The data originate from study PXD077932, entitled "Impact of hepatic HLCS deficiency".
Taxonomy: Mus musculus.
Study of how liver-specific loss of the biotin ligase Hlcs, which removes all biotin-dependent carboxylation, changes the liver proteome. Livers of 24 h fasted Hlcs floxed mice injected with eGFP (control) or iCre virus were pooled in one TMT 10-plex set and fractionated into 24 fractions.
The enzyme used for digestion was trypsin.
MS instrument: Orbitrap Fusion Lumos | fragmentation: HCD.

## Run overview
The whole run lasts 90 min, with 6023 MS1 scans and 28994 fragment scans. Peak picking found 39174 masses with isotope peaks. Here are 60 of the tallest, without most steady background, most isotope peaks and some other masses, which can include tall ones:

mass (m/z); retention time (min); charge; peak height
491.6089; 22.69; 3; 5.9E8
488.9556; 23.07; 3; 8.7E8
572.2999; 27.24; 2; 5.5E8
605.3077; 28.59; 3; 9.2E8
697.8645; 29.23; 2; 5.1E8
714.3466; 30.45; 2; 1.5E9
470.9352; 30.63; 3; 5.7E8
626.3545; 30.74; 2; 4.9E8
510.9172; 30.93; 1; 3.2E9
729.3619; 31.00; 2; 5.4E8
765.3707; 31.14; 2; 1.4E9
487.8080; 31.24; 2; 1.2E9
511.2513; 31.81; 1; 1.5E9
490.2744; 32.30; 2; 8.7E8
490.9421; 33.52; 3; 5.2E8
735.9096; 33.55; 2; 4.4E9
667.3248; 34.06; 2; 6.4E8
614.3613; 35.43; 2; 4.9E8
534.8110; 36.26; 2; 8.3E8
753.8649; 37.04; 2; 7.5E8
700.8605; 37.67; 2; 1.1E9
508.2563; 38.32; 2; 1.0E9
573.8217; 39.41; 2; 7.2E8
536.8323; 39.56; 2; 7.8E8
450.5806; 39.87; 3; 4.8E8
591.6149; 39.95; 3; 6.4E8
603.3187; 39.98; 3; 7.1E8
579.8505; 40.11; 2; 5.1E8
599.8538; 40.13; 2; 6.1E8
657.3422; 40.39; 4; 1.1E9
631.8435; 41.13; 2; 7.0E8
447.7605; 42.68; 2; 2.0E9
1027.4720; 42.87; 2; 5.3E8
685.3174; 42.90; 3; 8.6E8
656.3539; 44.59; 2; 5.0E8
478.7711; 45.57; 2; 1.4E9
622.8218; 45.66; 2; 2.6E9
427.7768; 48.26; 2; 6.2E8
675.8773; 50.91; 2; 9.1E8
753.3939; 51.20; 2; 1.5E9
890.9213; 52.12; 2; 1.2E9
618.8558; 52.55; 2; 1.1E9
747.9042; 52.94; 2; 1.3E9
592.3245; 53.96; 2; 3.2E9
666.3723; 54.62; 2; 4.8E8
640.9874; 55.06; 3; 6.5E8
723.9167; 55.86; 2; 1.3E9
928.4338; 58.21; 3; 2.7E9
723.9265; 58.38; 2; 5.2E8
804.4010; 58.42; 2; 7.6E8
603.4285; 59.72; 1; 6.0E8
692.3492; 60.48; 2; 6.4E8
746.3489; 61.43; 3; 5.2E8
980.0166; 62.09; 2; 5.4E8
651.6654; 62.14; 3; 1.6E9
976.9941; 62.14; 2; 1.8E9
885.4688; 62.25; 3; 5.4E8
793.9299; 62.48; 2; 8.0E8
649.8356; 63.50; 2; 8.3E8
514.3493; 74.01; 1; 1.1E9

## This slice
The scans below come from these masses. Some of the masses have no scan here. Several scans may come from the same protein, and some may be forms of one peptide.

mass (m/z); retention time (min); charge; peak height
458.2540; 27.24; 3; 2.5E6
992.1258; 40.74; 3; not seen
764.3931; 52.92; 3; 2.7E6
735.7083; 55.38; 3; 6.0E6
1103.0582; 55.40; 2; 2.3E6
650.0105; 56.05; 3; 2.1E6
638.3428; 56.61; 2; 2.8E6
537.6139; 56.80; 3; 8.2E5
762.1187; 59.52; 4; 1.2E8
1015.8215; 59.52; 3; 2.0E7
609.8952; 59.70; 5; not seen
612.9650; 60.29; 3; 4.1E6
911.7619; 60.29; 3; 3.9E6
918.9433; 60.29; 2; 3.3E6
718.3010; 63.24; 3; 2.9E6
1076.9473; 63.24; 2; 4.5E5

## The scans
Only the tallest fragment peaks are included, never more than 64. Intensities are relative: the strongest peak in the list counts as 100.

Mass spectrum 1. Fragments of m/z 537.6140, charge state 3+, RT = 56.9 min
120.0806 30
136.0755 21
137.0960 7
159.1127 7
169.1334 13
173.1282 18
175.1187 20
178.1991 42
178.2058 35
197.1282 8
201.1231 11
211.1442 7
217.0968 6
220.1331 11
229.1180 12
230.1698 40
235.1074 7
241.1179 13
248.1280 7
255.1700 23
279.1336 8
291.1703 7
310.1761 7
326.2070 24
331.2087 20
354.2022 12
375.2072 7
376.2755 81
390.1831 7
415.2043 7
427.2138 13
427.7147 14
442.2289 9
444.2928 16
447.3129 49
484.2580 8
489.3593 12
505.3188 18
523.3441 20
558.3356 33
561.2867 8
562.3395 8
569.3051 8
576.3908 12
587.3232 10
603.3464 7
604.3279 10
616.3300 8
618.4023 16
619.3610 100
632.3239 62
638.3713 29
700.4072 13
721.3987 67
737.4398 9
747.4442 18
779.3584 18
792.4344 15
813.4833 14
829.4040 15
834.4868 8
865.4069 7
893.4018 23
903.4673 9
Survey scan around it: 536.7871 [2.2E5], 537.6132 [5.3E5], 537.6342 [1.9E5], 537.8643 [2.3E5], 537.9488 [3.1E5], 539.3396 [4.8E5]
Ions assigned: y1 +K[TMT6plex] 376.2755; y2 +A 447.3129; y3 +D 562.3395; y4 +G 619.3610; b2 +[TMT6plex]-EW[Oxidation] 561.2867; b3 +A 632.3239; b4 +M[Oxidation] 779.3584; b5 +N 893.4018; b5-CH4SO 829.4040; a3 604.3279; a5 865.4069; whole tag 230.1698
Sequence: [TMT6plex]-EW[Oxidation]AM[Oxidation]NVGDAK[TMT6plex]
Confidence: tentative, 45%
Could also be: another sequence or form [tentative, 55%]

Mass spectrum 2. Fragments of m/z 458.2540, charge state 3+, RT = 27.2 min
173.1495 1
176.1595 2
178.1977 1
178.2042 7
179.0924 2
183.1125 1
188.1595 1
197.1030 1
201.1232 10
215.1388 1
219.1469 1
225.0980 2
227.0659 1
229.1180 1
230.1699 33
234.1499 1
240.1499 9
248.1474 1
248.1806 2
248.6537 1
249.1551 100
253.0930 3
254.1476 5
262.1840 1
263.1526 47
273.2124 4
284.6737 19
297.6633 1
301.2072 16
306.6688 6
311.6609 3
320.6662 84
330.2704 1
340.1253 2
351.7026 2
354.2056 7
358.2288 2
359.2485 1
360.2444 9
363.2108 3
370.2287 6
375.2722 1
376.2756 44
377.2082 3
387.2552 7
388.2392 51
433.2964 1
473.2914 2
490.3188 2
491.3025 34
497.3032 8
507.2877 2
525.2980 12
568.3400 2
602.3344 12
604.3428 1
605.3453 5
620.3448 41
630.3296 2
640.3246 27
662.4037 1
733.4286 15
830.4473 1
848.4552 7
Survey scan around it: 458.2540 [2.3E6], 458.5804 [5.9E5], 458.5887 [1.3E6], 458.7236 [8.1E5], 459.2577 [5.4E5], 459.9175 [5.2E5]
Ions assigned: y1 +K[TMT6plex] 376.2756; y2 +D 491.3025; y3 +E 620.3448; y4 +L 733.4286; y5 +D 848.4552; b1 +[TMT6plex]-A 301.2072; b2 +S 388.2392; b3 +H 525.2980; b3^2 263.1526; b4 +D 640.3246; b4^2 320.6662; b5^2 +L 377.2082; y1-NH3 359.2485; y2-H2O 473.2914; y3-H2O 602.3344; y5-H2O 830.4473; b2-H2O 370.2287; b3-H2O 507.2877; b3-H2O^2 254.1476; b4-H2O^2 311.6609; a1 273.2124; a2 360.2444; a3 497.3032; SH-CO internal 197.1030; DL-CO internal 201.1232; SH internal 225.0980; DL internal 229.1180; HD internal 253.0930; SHD internal 340.1253; whole tag 230.1699
Sequence: [TMT6plex]-ASHDLEDK[TMT6plex]
Confidence: confident, 99%
Could also be: -

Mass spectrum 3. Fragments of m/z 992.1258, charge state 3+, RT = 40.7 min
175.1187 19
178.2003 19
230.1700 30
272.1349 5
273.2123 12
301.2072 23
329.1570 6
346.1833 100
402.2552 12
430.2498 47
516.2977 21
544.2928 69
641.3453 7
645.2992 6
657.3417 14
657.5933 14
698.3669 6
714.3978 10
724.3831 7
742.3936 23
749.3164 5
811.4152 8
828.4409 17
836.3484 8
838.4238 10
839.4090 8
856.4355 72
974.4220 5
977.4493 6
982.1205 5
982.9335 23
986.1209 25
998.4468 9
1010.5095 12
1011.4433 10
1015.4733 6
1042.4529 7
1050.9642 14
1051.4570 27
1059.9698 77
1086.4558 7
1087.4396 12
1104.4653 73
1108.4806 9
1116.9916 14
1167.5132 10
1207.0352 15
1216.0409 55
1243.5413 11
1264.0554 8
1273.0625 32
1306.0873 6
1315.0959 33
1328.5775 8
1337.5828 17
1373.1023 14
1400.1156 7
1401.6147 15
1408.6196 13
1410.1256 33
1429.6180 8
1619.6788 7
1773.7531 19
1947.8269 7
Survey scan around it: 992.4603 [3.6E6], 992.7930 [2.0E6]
Ions assigned: y1 +R 175.1187; y3 +GN 346.1833; y8 749.3164; y9 +S 836.3484; y12 +PGN 1104.4653; y20^2 982.9335; y21^2 +G 1011.4433; y22^2 +P 1059.9698; y23^2 +N 1116.9916; y24^2 +T 1167.5132; y25^2 +P 1216.0409; y26^2 +N 1273.0625; y27^2 +E 1337.5828; b1 +[TMT6plex]-A 301.2072; b2 +E 430.2498; b3 +N 544.2928; b4 +P 641.3453; b5 +T 742.3936; b6 +N 856.4355; b8 +PG 1010.5095; b25^2 1315.0959; y2-NH3 272.1349; y3-NH3 329.1570; y12-H2O 1086.4558; y12-NH3 1087.4396; y13-NH3 1243.5413; y14-NH3 1429.6180; y20-NH3 1947.8269; y20-NH3^2 974.4220; y22-H2O^2 1050.9642; y22-NH3^2 1051.4570; y23-NH3^2 1108.4806; y25-H2O^2 1207.0352; y26-H2O^2 1264.0554; y27-H2O^2 1328.5775; b5-H2O 724.3831; b6-H2O 838.4238; b6-NH3 839.4090; b25-H2O^2 1306.0873; a1 273.2123; a2 402.2552; a3 516.2977; a5 714.3978; a6 828.4409; p-H2O^3 986.1209; whole tag 230.1700
Sequence: [TMT6plex]-AENPTNPGPGGSGYWRPGNSGSGSDGNR
Confidence: fairly confident, 90%
Could also be: -

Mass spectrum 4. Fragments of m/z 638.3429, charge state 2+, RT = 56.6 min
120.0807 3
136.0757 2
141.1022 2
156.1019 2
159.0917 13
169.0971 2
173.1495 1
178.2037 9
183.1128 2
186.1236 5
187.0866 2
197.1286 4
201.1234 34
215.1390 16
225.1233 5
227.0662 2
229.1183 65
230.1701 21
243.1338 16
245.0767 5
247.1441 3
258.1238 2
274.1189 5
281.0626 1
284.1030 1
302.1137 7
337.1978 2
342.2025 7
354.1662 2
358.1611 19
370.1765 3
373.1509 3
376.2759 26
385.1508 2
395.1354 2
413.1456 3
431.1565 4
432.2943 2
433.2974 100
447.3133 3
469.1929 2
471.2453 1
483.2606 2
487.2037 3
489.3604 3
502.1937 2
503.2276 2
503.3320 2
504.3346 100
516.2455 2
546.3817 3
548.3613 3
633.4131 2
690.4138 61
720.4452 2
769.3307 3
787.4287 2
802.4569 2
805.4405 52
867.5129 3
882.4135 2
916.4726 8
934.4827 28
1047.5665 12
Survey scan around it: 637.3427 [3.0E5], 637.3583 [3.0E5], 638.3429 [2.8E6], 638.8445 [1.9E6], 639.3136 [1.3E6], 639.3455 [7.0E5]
Ions assigned: y1 +K[TMT6plex] 376.2759; y2 +G 433.2974; y3 +A 504.3346; y4 +W 690.4138; y5 +D 805.4405; y6 +E 934.4827; y7 +L 1047.5665; b2 +VE 229.1183; b3 +L 342.2025; b4 +E 471.2453; y4-NH3^2 337.1978; y5-H2O 787.4287; y6-H2O 916.4726; a2 201.1234; EL-CO internal 215.1390; EL-H2O internal 225.1233; ED-H2O internal 227.0662; EL internal 243.1338; ED internal 245.0767; WA internal 258.1238; DW-CO internal 274.1189; DW internal 302.1137; LED internal 358.1611; DWA internal 373.1509; EDW-H2O internal 413.1456; EDW internal 431.1565; ELED internal 487.2037; EDWA internal 502.1937; imm W 159.0917; whole tag 230.1701
Sequence: VELEDWAGK[TMT6plex]
Confidence: confident, 99%
Could also be: -

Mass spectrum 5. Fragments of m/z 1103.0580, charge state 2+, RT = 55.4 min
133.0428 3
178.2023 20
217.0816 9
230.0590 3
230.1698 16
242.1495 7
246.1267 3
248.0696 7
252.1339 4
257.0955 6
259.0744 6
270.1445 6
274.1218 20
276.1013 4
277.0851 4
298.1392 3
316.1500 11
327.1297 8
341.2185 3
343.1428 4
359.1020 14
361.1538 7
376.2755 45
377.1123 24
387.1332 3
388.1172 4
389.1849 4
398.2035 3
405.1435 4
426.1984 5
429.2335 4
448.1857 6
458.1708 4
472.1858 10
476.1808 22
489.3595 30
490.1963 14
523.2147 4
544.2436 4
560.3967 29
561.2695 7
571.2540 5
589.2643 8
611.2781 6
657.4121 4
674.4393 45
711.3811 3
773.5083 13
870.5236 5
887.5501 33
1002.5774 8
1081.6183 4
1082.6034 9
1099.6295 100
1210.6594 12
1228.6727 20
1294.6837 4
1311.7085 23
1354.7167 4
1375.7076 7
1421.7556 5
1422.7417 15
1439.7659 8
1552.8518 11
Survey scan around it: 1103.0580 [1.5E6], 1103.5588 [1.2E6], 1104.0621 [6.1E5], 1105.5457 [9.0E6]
Ions assigned: y1 +K[TMT6plex] 376.2755; y2 +L 489.3595; y3 +A 560.3967; y4 +N 674.4393; y5 +V 773.5083; y6 +N 887.5501; y7 +D 1002.5774; y8 +P 1099.6295; y9 +E 1228.6727; y10 +M[Oxidation] 1375.7076; b2 +IC[Carbamidomethyl] 274.1218; b3 +S 361.1538; b4 +E 490.1963; b5 +V 589.2643; y4-NH3 657.4121; y6-NH3 870.5236; y8-H2O 1081.6183; y8-NH3 1082.6034; y9-H2O 1210.6594; y10-CH4SO 1311.7085; y11-CH4SO 1439.7659; y12-CH4SO 1552.8518; b3-H2O 343.1428; b4-H2O 472.1858; b5-H2O 571.2540; a2 246.1267; a5 561.2695; SE internal 217.0816; C[Carbamidomethyl]S-H2O internal 230.0590; LQ internal 242.1495; C[Carbamidomethyl]S internal 248.0696; M[Oxidation]E-H2O internal 259.0744; QM[Oxidation] internal 276.1013; M[Oxidation]E internal 277.0851; SEV-H2O internal 298.1392; SEV internal 316.1500; PDN internal 327.1297; VLQ internal 341.2185; C[Carbamidomethyl]SE-H2O internal 359.1020; C[Carbamidomethyl]SE internal 377.1123; QM[Oxidation]E-H2O internal 387.1332; LQM[Oxidation] internal 389.1849; QM[Oxidation]E internal 405.1435; PDNV internal 426.1984; SEVL internal 429.2335; C[Carbamidomethyl]SEV internal 476.1808; PDNVNA internal 611.2781; imm C(cam) 133.0428; whole tag 230.1698
Sequence: IC[Carbamidomethyl]SEVLQM[Oxidation]EPDNVNALK[TMT6plex]
Confidence: confident, 99%
Could also be: -

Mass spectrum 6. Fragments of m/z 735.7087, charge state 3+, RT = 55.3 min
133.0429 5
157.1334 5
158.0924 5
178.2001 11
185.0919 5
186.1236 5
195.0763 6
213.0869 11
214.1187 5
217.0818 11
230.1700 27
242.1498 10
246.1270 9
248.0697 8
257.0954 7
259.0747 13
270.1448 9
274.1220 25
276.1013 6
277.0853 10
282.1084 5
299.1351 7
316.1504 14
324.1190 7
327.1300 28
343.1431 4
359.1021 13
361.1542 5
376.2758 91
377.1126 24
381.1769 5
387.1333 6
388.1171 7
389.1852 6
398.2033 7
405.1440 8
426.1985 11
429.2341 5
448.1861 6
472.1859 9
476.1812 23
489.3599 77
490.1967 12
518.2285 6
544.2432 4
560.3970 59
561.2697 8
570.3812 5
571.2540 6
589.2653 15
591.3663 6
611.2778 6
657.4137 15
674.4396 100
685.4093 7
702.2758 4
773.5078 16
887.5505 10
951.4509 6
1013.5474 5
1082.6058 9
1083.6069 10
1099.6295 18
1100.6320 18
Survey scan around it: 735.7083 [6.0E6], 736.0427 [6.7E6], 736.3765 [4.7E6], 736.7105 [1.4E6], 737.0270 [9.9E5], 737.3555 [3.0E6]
The same neutral mass as scan 5, at another charge and at about the same time. The peaks in common include scan 5's b5, y1, y2, y3, y4, y5, y6 and y8.
Ions assigned: y1 +K[TMT6plex] 376.2758; y2 +L 489.3599; y3 +A 560.3970; y4 +N 674.4396; y5 +V 773.5078; y6 +N 887.5505; y8 +PD 1099.6295; b2 +IC[Carbamidomethyl] 274.1220; b3 +S 361.1542; b4 +E 490.1967; b5 +V 589.2653; y4-NH3 657.4137; y8-NH3 1082.6058; b3-H2O 343.1431; b4-H2O 472.1859; b5-H2O 571.2540; a2 246.1270; a5 561.2697; PD-CO internal 185.0919; NV-CO internal 186.1236; PD internal 213.0869; NV internal 214.1187; SE internal 217.0818; LQ internal 242.1498; C[Carbamidomethyl]S internal 248.0697; M[Oxidation]E-H2O internal 259.0747; QM[Oxidation] internal 276.1013; M[Oxidation]E internal 277.0853; SEV internal 316.1504; PDN internal 327.1300; C[Carbamidomethyl]SE-H2O internal 359.1021; C[Carbamidomethyl]SE internal 377.1126; QM[Oxidation]E-H2O internal 387.1333; LQM[Oxidation] internal 389.1852; QM[Oxidation]E internal 405.1440; PDNV internal 426.1985; SEVL internal 429.2341; C[Carbamidomethyl]SEV internal 476.1812; LQM[Oxidation]E internal 518.2285; PDNVNA internal 611.2778; imm C(cam) 133.0429; whole tag 230.1700; y8-NH3 13C 1083.6069; y8 13C 1100.6320
Sequence: IC[Carbamidomethyl]SEVLQM[Oxidation]EPDNVNALK[TMT6plex]
Confidence: confident, 99%
Could also be: -

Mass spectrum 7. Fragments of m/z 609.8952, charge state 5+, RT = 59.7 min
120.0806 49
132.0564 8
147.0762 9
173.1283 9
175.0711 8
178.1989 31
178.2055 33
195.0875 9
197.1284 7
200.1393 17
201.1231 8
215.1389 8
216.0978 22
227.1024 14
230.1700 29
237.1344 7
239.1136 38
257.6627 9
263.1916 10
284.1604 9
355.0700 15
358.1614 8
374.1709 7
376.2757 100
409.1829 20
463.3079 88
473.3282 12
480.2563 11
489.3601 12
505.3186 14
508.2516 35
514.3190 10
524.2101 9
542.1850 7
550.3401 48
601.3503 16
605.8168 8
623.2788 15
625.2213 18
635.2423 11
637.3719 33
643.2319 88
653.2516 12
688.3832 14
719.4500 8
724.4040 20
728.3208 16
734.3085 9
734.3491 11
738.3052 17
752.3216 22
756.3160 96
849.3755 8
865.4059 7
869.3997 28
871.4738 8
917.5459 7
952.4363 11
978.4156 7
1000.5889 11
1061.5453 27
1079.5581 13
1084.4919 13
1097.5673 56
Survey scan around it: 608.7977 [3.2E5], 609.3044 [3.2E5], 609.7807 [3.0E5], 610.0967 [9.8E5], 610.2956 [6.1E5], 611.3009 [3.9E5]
Ions assigned: y1 +K[TMT6plex] 376.2757; y2 +S 463.3079; y3 +S 550.3401; y4 +S 637.3719; y5 +S 724.4040; y6 +F 871.4738; y8 +PE 1097.5673; b2 +TH 239.1136; b6 643.2319; b7 +I 756.3160; b8 +L 869.3997; b10 +TN 1084.4919; y8-H2O 1079.5581; b6-H2O 625.2213; b7-H2O 738.3052; b9-H2O 952.4363; a7 728.3208; SS-CO internal 147.0762; SS internal 175.0711; VP internal 197.1284; LT internal 215.1389; TN internal 216.0978; PE internal 227.1024; HV internal 237.1344; IED internal 358.1614; PEF internal 374.1709; PSSH internal 409.1829; PSSHV internal 508.2516; imm F 120.0806; whole tag 230.1700
Sequence: THSDSDILTNIEDPSSHVPEFSSSSK[TMT6plex]
Confidence: fairly confident, 90%
Could also be: -

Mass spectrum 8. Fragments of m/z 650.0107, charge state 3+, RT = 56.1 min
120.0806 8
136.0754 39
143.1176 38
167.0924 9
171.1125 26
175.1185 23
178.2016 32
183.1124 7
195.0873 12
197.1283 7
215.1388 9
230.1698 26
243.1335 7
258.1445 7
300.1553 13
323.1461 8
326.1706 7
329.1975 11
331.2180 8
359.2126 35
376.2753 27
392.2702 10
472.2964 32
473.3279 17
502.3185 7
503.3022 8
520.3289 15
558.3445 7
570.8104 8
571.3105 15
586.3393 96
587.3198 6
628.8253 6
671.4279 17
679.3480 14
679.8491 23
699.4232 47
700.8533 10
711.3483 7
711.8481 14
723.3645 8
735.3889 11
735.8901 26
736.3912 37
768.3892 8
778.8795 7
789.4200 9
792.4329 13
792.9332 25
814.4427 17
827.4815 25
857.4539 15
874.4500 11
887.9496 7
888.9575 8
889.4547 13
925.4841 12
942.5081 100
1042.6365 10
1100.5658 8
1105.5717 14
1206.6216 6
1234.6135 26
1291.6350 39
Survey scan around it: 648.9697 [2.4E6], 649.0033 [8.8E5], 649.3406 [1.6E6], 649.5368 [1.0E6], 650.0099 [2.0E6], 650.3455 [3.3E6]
Ions assigned: no assignments
Sequence: no peptide assigned

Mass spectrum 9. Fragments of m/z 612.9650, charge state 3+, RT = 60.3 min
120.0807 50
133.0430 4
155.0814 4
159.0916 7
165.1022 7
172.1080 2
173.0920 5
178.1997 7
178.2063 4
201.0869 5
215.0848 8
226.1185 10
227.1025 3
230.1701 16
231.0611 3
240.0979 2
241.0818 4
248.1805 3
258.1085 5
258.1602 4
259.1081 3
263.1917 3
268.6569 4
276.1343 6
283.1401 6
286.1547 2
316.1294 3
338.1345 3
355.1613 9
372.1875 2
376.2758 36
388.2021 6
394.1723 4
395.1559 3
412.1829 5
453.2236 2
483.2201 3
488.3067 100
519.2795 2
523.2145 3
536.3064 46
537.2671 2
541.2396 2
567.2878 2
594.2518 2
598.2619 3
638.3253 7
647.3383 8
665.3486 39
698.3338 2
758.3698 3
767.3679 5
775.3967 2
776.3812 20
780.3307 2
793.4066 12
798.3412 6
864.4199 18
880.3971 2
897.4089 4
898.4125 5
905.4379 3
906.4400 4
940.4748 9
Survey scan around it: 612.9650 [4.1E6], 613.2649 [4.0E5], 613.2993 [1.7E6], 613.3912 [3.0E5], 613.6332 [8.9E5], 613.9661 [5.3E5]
Ions assigned: y1 +K[TMT6plex] 376.2758; y2 +C[Carbamidomethyl] 536.3064; y2^2 268.6569; y3 +E 665.3486; y4 +Q 793.4066; y5 +F 940.4748; b2 +AE 201.0869; b3 +G 258.1085; b4 +P 355.1613; b5 +Q 483.2201; b7 +EW 798.3412; b8 +V 897.4089; y2-NH3 519.2795; y3-H2O 647.3383; y4-H2O 775.3967; y4-NH3 776.3812; y4-H2O^2 388.2021; b3-H2O 240.0979; b6-H2O 594.2518; b7-H2O 780.3307; a2 173.0920; GP internal 155.0814; PQ internal 226.1185; WV-CO internal 258.1602; FQ internal 276.1343; GPQ internal 283.1401; WV internal 286.1547; EW internal 316.1294; EGPQ internal 412.1829; PQEW internal 541.2396; imm F 120.0807; imm C(cam) 133.0430; imm W 159.0916; whole tag 230.1701
Sequence: AEGPQEWVFQEC[Carbamidomethyl]K[TMT6plex]
Confidence: confident, 99%
Could also be: -

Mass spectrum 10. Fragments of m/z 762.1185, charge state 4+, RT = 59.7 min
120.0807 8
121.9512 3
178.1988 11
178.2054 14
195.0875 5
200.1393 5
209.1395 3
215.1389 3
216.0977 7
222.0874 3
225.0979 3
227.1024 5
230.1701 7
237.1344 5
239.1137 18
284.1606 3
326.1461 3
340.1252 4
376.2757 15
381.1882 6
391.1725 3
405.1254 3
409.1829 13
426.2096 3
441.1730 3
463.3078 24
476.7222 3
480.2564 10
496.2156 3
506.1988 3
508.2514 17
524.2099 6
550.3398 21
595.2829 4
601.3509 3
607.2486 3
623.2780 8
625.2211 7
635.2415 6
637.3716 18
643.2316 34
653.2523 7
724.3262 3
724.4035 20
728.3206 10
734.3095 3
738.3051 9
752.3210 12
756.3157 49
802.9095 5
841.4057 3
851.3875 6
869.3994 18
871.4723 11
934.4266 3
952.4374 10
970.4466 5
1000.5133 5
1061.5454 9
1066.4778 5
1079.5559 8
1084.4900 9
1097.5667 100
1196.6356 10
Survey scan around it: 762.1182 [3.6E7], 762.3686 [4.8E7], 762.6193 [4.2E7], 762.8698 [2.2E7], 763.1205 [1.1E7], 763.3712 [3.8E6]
Same neutral mass as scan 7, at another charge and at about the same time. The peaks in common include scan 7's b10, y1, y2, y3, y4, y5, y6 and y8.
Ions assigned: y1 +K[TMT6plex] 376.2757; y2 +S 463.3078; y3 +S 550.3398; y4 +S 637.3716; y5 +S 724.4035; y6 +F 871.4723; y7 +E 1000.5133; y8 +P 1097.5667; y9 +V 1196.6356; y13^2 802.9095; b2 +TH 239.1137; b3 +S 326.1461; b4 +D 441.1730; b6 +SD 643.2316; b7 +I 756.3157; b8 +L 869.3994; b9 +T 970.4466; b10 +N 1084.4900; y8-H2O 1079.5559; b6-H2O 625.2211; b7-H2O 738.3051; b8-H2O 851.3875; b9-H2O 952.4374; b9-H2O^2 476.7222; b10-H2O 1066.4778; a7 728.3206; a8 841.4057; HV-CO internal 209.1395; LT internal 215.1389; TN internal 216.0977; HS internal 225.0979; PE internal 227.1024; HV internal 237.1344; HSD internal 340.1252; SDSD internal 405.1254; PSSH internal 409.1829; PSSHV internal 508.2514; imm F 120.0807; whole tag 230.1701
Sequence: THSDSDILTNIEDPSSHVPEFSSSSK[TMT6plex]
Confidence: confident, 99%
Could also be: -

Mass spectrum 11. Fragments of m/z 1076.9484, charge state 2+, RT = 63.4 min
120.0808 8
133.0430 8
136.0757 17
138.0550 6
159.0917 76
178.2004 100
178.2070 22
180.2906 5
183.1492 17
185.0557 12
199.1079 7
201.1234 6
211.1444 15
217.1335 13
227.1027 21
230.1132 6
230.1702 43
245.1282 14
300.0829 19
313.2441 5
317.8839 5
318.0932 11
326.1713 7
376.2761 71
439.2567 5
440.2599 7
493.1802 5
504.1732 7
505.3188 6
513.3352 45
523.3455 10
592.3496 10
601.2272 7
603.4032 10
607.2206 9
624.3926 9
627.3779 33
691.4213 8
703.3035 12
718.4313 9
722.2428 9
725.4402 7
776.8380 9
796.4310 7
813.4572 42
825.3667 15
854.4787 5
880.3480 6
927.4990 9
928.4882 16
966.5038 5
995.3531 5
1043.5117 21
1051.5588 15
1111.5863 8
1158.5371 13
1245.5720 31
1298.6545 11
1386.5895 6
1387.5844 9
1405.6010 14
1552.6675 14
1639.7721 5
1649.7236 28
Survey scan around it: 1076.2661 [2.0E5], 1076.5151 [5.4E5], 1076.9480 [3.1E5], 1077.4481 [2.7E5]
Ions assigned: y1 +K[TMT6plex] 376.2761; y2 +H 513.3352; y3 +N 627.3779; y4 +W 813.4572; y5 +D 928.4882; y6 +D 1043.5117; y7 +D 1158.5371; y8 +S 1245.5720; y9 +C[Carbamidomethyl] 1405.6010; y9^2 703.3035; y10 +F 1552.6675; y10^2 776.8380; y11 +P 1649.7236; y11^2 825.3667; b3 +DSD 318.0932; b4 +W 504.1732; b5 +P 601.2272; b8 +FC[Carbamidomethyl]S 995.3531; y4-NH3 796.4310; y9-H2O 1387.5844; b2-H2O 185.0557; b3-H2O 300.0829; PF-CO internal 217.1335; PF internal 245.1282; PFC[Carbamidomethyl]SD internal 607.2206; PFC[Carbamidomethyl]SDD internal 722.2428; imm F 120.0808; imm C(cam) 133.0430; imm W 159.0917; whole tag 230.1702
Sequence: DSDWPFC[Carbamidomethyl]SDDDWNHK[TMT6plex]
Confidence: confident, 99%
Could also be: -

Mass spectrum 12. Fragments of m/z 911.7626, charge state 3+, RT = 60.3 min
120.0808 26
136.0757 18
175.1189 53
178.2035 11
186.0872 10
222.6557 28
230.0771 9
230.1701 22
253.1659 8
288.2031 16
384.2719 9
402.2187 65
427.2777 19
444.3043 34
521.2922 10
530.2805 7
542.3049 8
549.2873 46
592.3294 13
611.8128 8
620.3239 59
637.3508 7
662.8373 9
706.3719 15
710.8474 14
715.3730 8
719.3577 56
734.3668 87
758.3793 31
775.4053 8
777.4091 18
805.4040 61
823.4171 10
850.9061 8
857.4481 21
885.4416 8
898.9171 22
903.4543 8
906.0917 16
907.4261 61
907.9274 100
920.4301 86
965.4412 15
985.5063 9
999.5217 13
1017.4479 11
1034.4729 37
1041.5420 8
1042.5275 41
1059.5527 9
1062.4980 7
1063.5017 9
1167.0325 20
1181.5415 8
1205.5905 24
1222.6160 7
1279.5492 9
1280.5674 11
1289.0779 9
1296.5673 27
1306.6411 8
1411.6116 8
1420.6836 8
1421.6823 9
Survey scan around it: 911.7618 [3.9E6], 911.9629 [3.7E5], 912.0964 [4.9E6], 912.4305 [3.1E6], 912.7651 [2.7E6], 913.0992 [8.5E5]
Ions assigned: y1 +R 175.1189; y3 +LR 444.3043; y3^2 222.6557; y6 +SED 775.4053; y9 +GQV 1059.5527; y9^2 530.2805; y10 +Y 1222.6160; y10^2 611.8128; y12^2 +NT 719.3577; y15^2 +NFD 907.4261; b2 +[TMT6plex]-GD 402.2187; b3 +F 549.2873; b4 +A 620.3239; b5 +N 734.3668; b6 +A 805.4040; b7 +N[Deamidated] 920.4301; b8 +N 1034.4729; b9 +F 1181.5415; b10 +D 1296.5673; y3-NH3 427.2777; y4-NH3 542.3049; y6-NH3 758.3793; y7-NH3 857.4481; y8-NH3 985.5063; y9-H2O 1041.5420; y9-NH3 1042.5275; y10-NH3 1205.5905; y11-NH3 1306.6411; y12-NH3 1420.6836; y12-NH3^2 710.8474; y15-NH3^2 898.9171; b8-NH3 1017.4479; b10-NH3 1279.5492; a3 521.2922; a4 592.3294; a5 706.3719; a6 777.4091; p-NH3^3 906.0917; AN internal 186.0872; N[Deamidated]N internal 230.0771; imm F 120.0808; imm Y 136.0757; whole tag 230.1701; y15^2 13C 907.9274; y12-NH3 13C 1421.6823
Sequence: [TMT6plex]-GDFANAN[Deamidated]NFDNTYGQVSEDLRR
Confidence: confident, 98%
Could also be: -

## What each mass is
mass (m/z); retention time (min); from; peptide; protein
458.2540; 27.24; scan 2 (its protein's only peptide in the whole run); [TMT6plex]-ASHDLEDK[TMT6plex]; Usp25 (rests on one peptide)
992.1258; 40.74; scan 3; [TMT6plex]-AENPTNPGPGGSGYWRPGNSGSGSDGNR; Fga
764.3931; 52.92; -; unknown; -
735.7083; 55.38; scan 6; IC[Carbamidomethyl]SEVLQM[Oxidation]EPDNVNALK[TMT6plex]; Dnajc3
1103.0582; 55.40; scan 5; IC[Carbamidomethyl]SEVLQM[Oxidation]EPDNVNALK[TMT6plex]; Dnajc3
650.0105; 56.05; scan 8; unknown; -
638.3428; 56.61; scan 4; VELEDWAGK[TMT6plex]; Fga
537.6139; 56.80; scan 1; [TMT6plex]-EW[Oxidation]AM[Oxidation]NVGDAK[TMT6plex] (only a guess); Comt, if the peptide is right
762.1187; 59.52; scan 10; THSDSDILTNIEDPSSHVPEFSSSSK[TMT6plex]; Fga
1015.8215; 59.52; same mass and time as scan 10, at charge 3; THSDSDILTNIEDPSSHVPEFSSSSK[TMT6plex]; Fga
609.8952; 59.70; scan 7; THSDSDILTNIEDPSSHVPEFSSSSK[TMT6plex]; Fga
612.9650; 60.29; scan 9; AEGPQEWVFQEC[Carbamidomethyl]K[TMT6plex]; Ide
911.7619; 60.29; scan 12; [TMT6plex]-GDFANAN[Deamidated]NFDNTYGQVSEDLRR; Fga
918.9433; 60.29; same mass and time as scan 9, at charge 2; AEGPQEWVFQEC[Carbamidomethyl]K[TMT6plex]; Ide
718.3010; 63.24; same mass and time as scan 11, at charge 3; DSDWPFC[Carbamidomethyl]SDDDWNHK[TMT6plex]; Fga
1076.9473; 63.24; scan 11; DSDWPFC[Carbamidomethyl]SDDDWNHK[TMT6plex]; Fga

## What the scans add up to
- Scans 3, 4, 7, 10, 11 and 12: 5 peptides of Fibrinogen alpha chain (Fga, E9PV24). These scans cover residues 50-64, 116-137, 296-323, 486-511 and 649-657 of its 789 residues.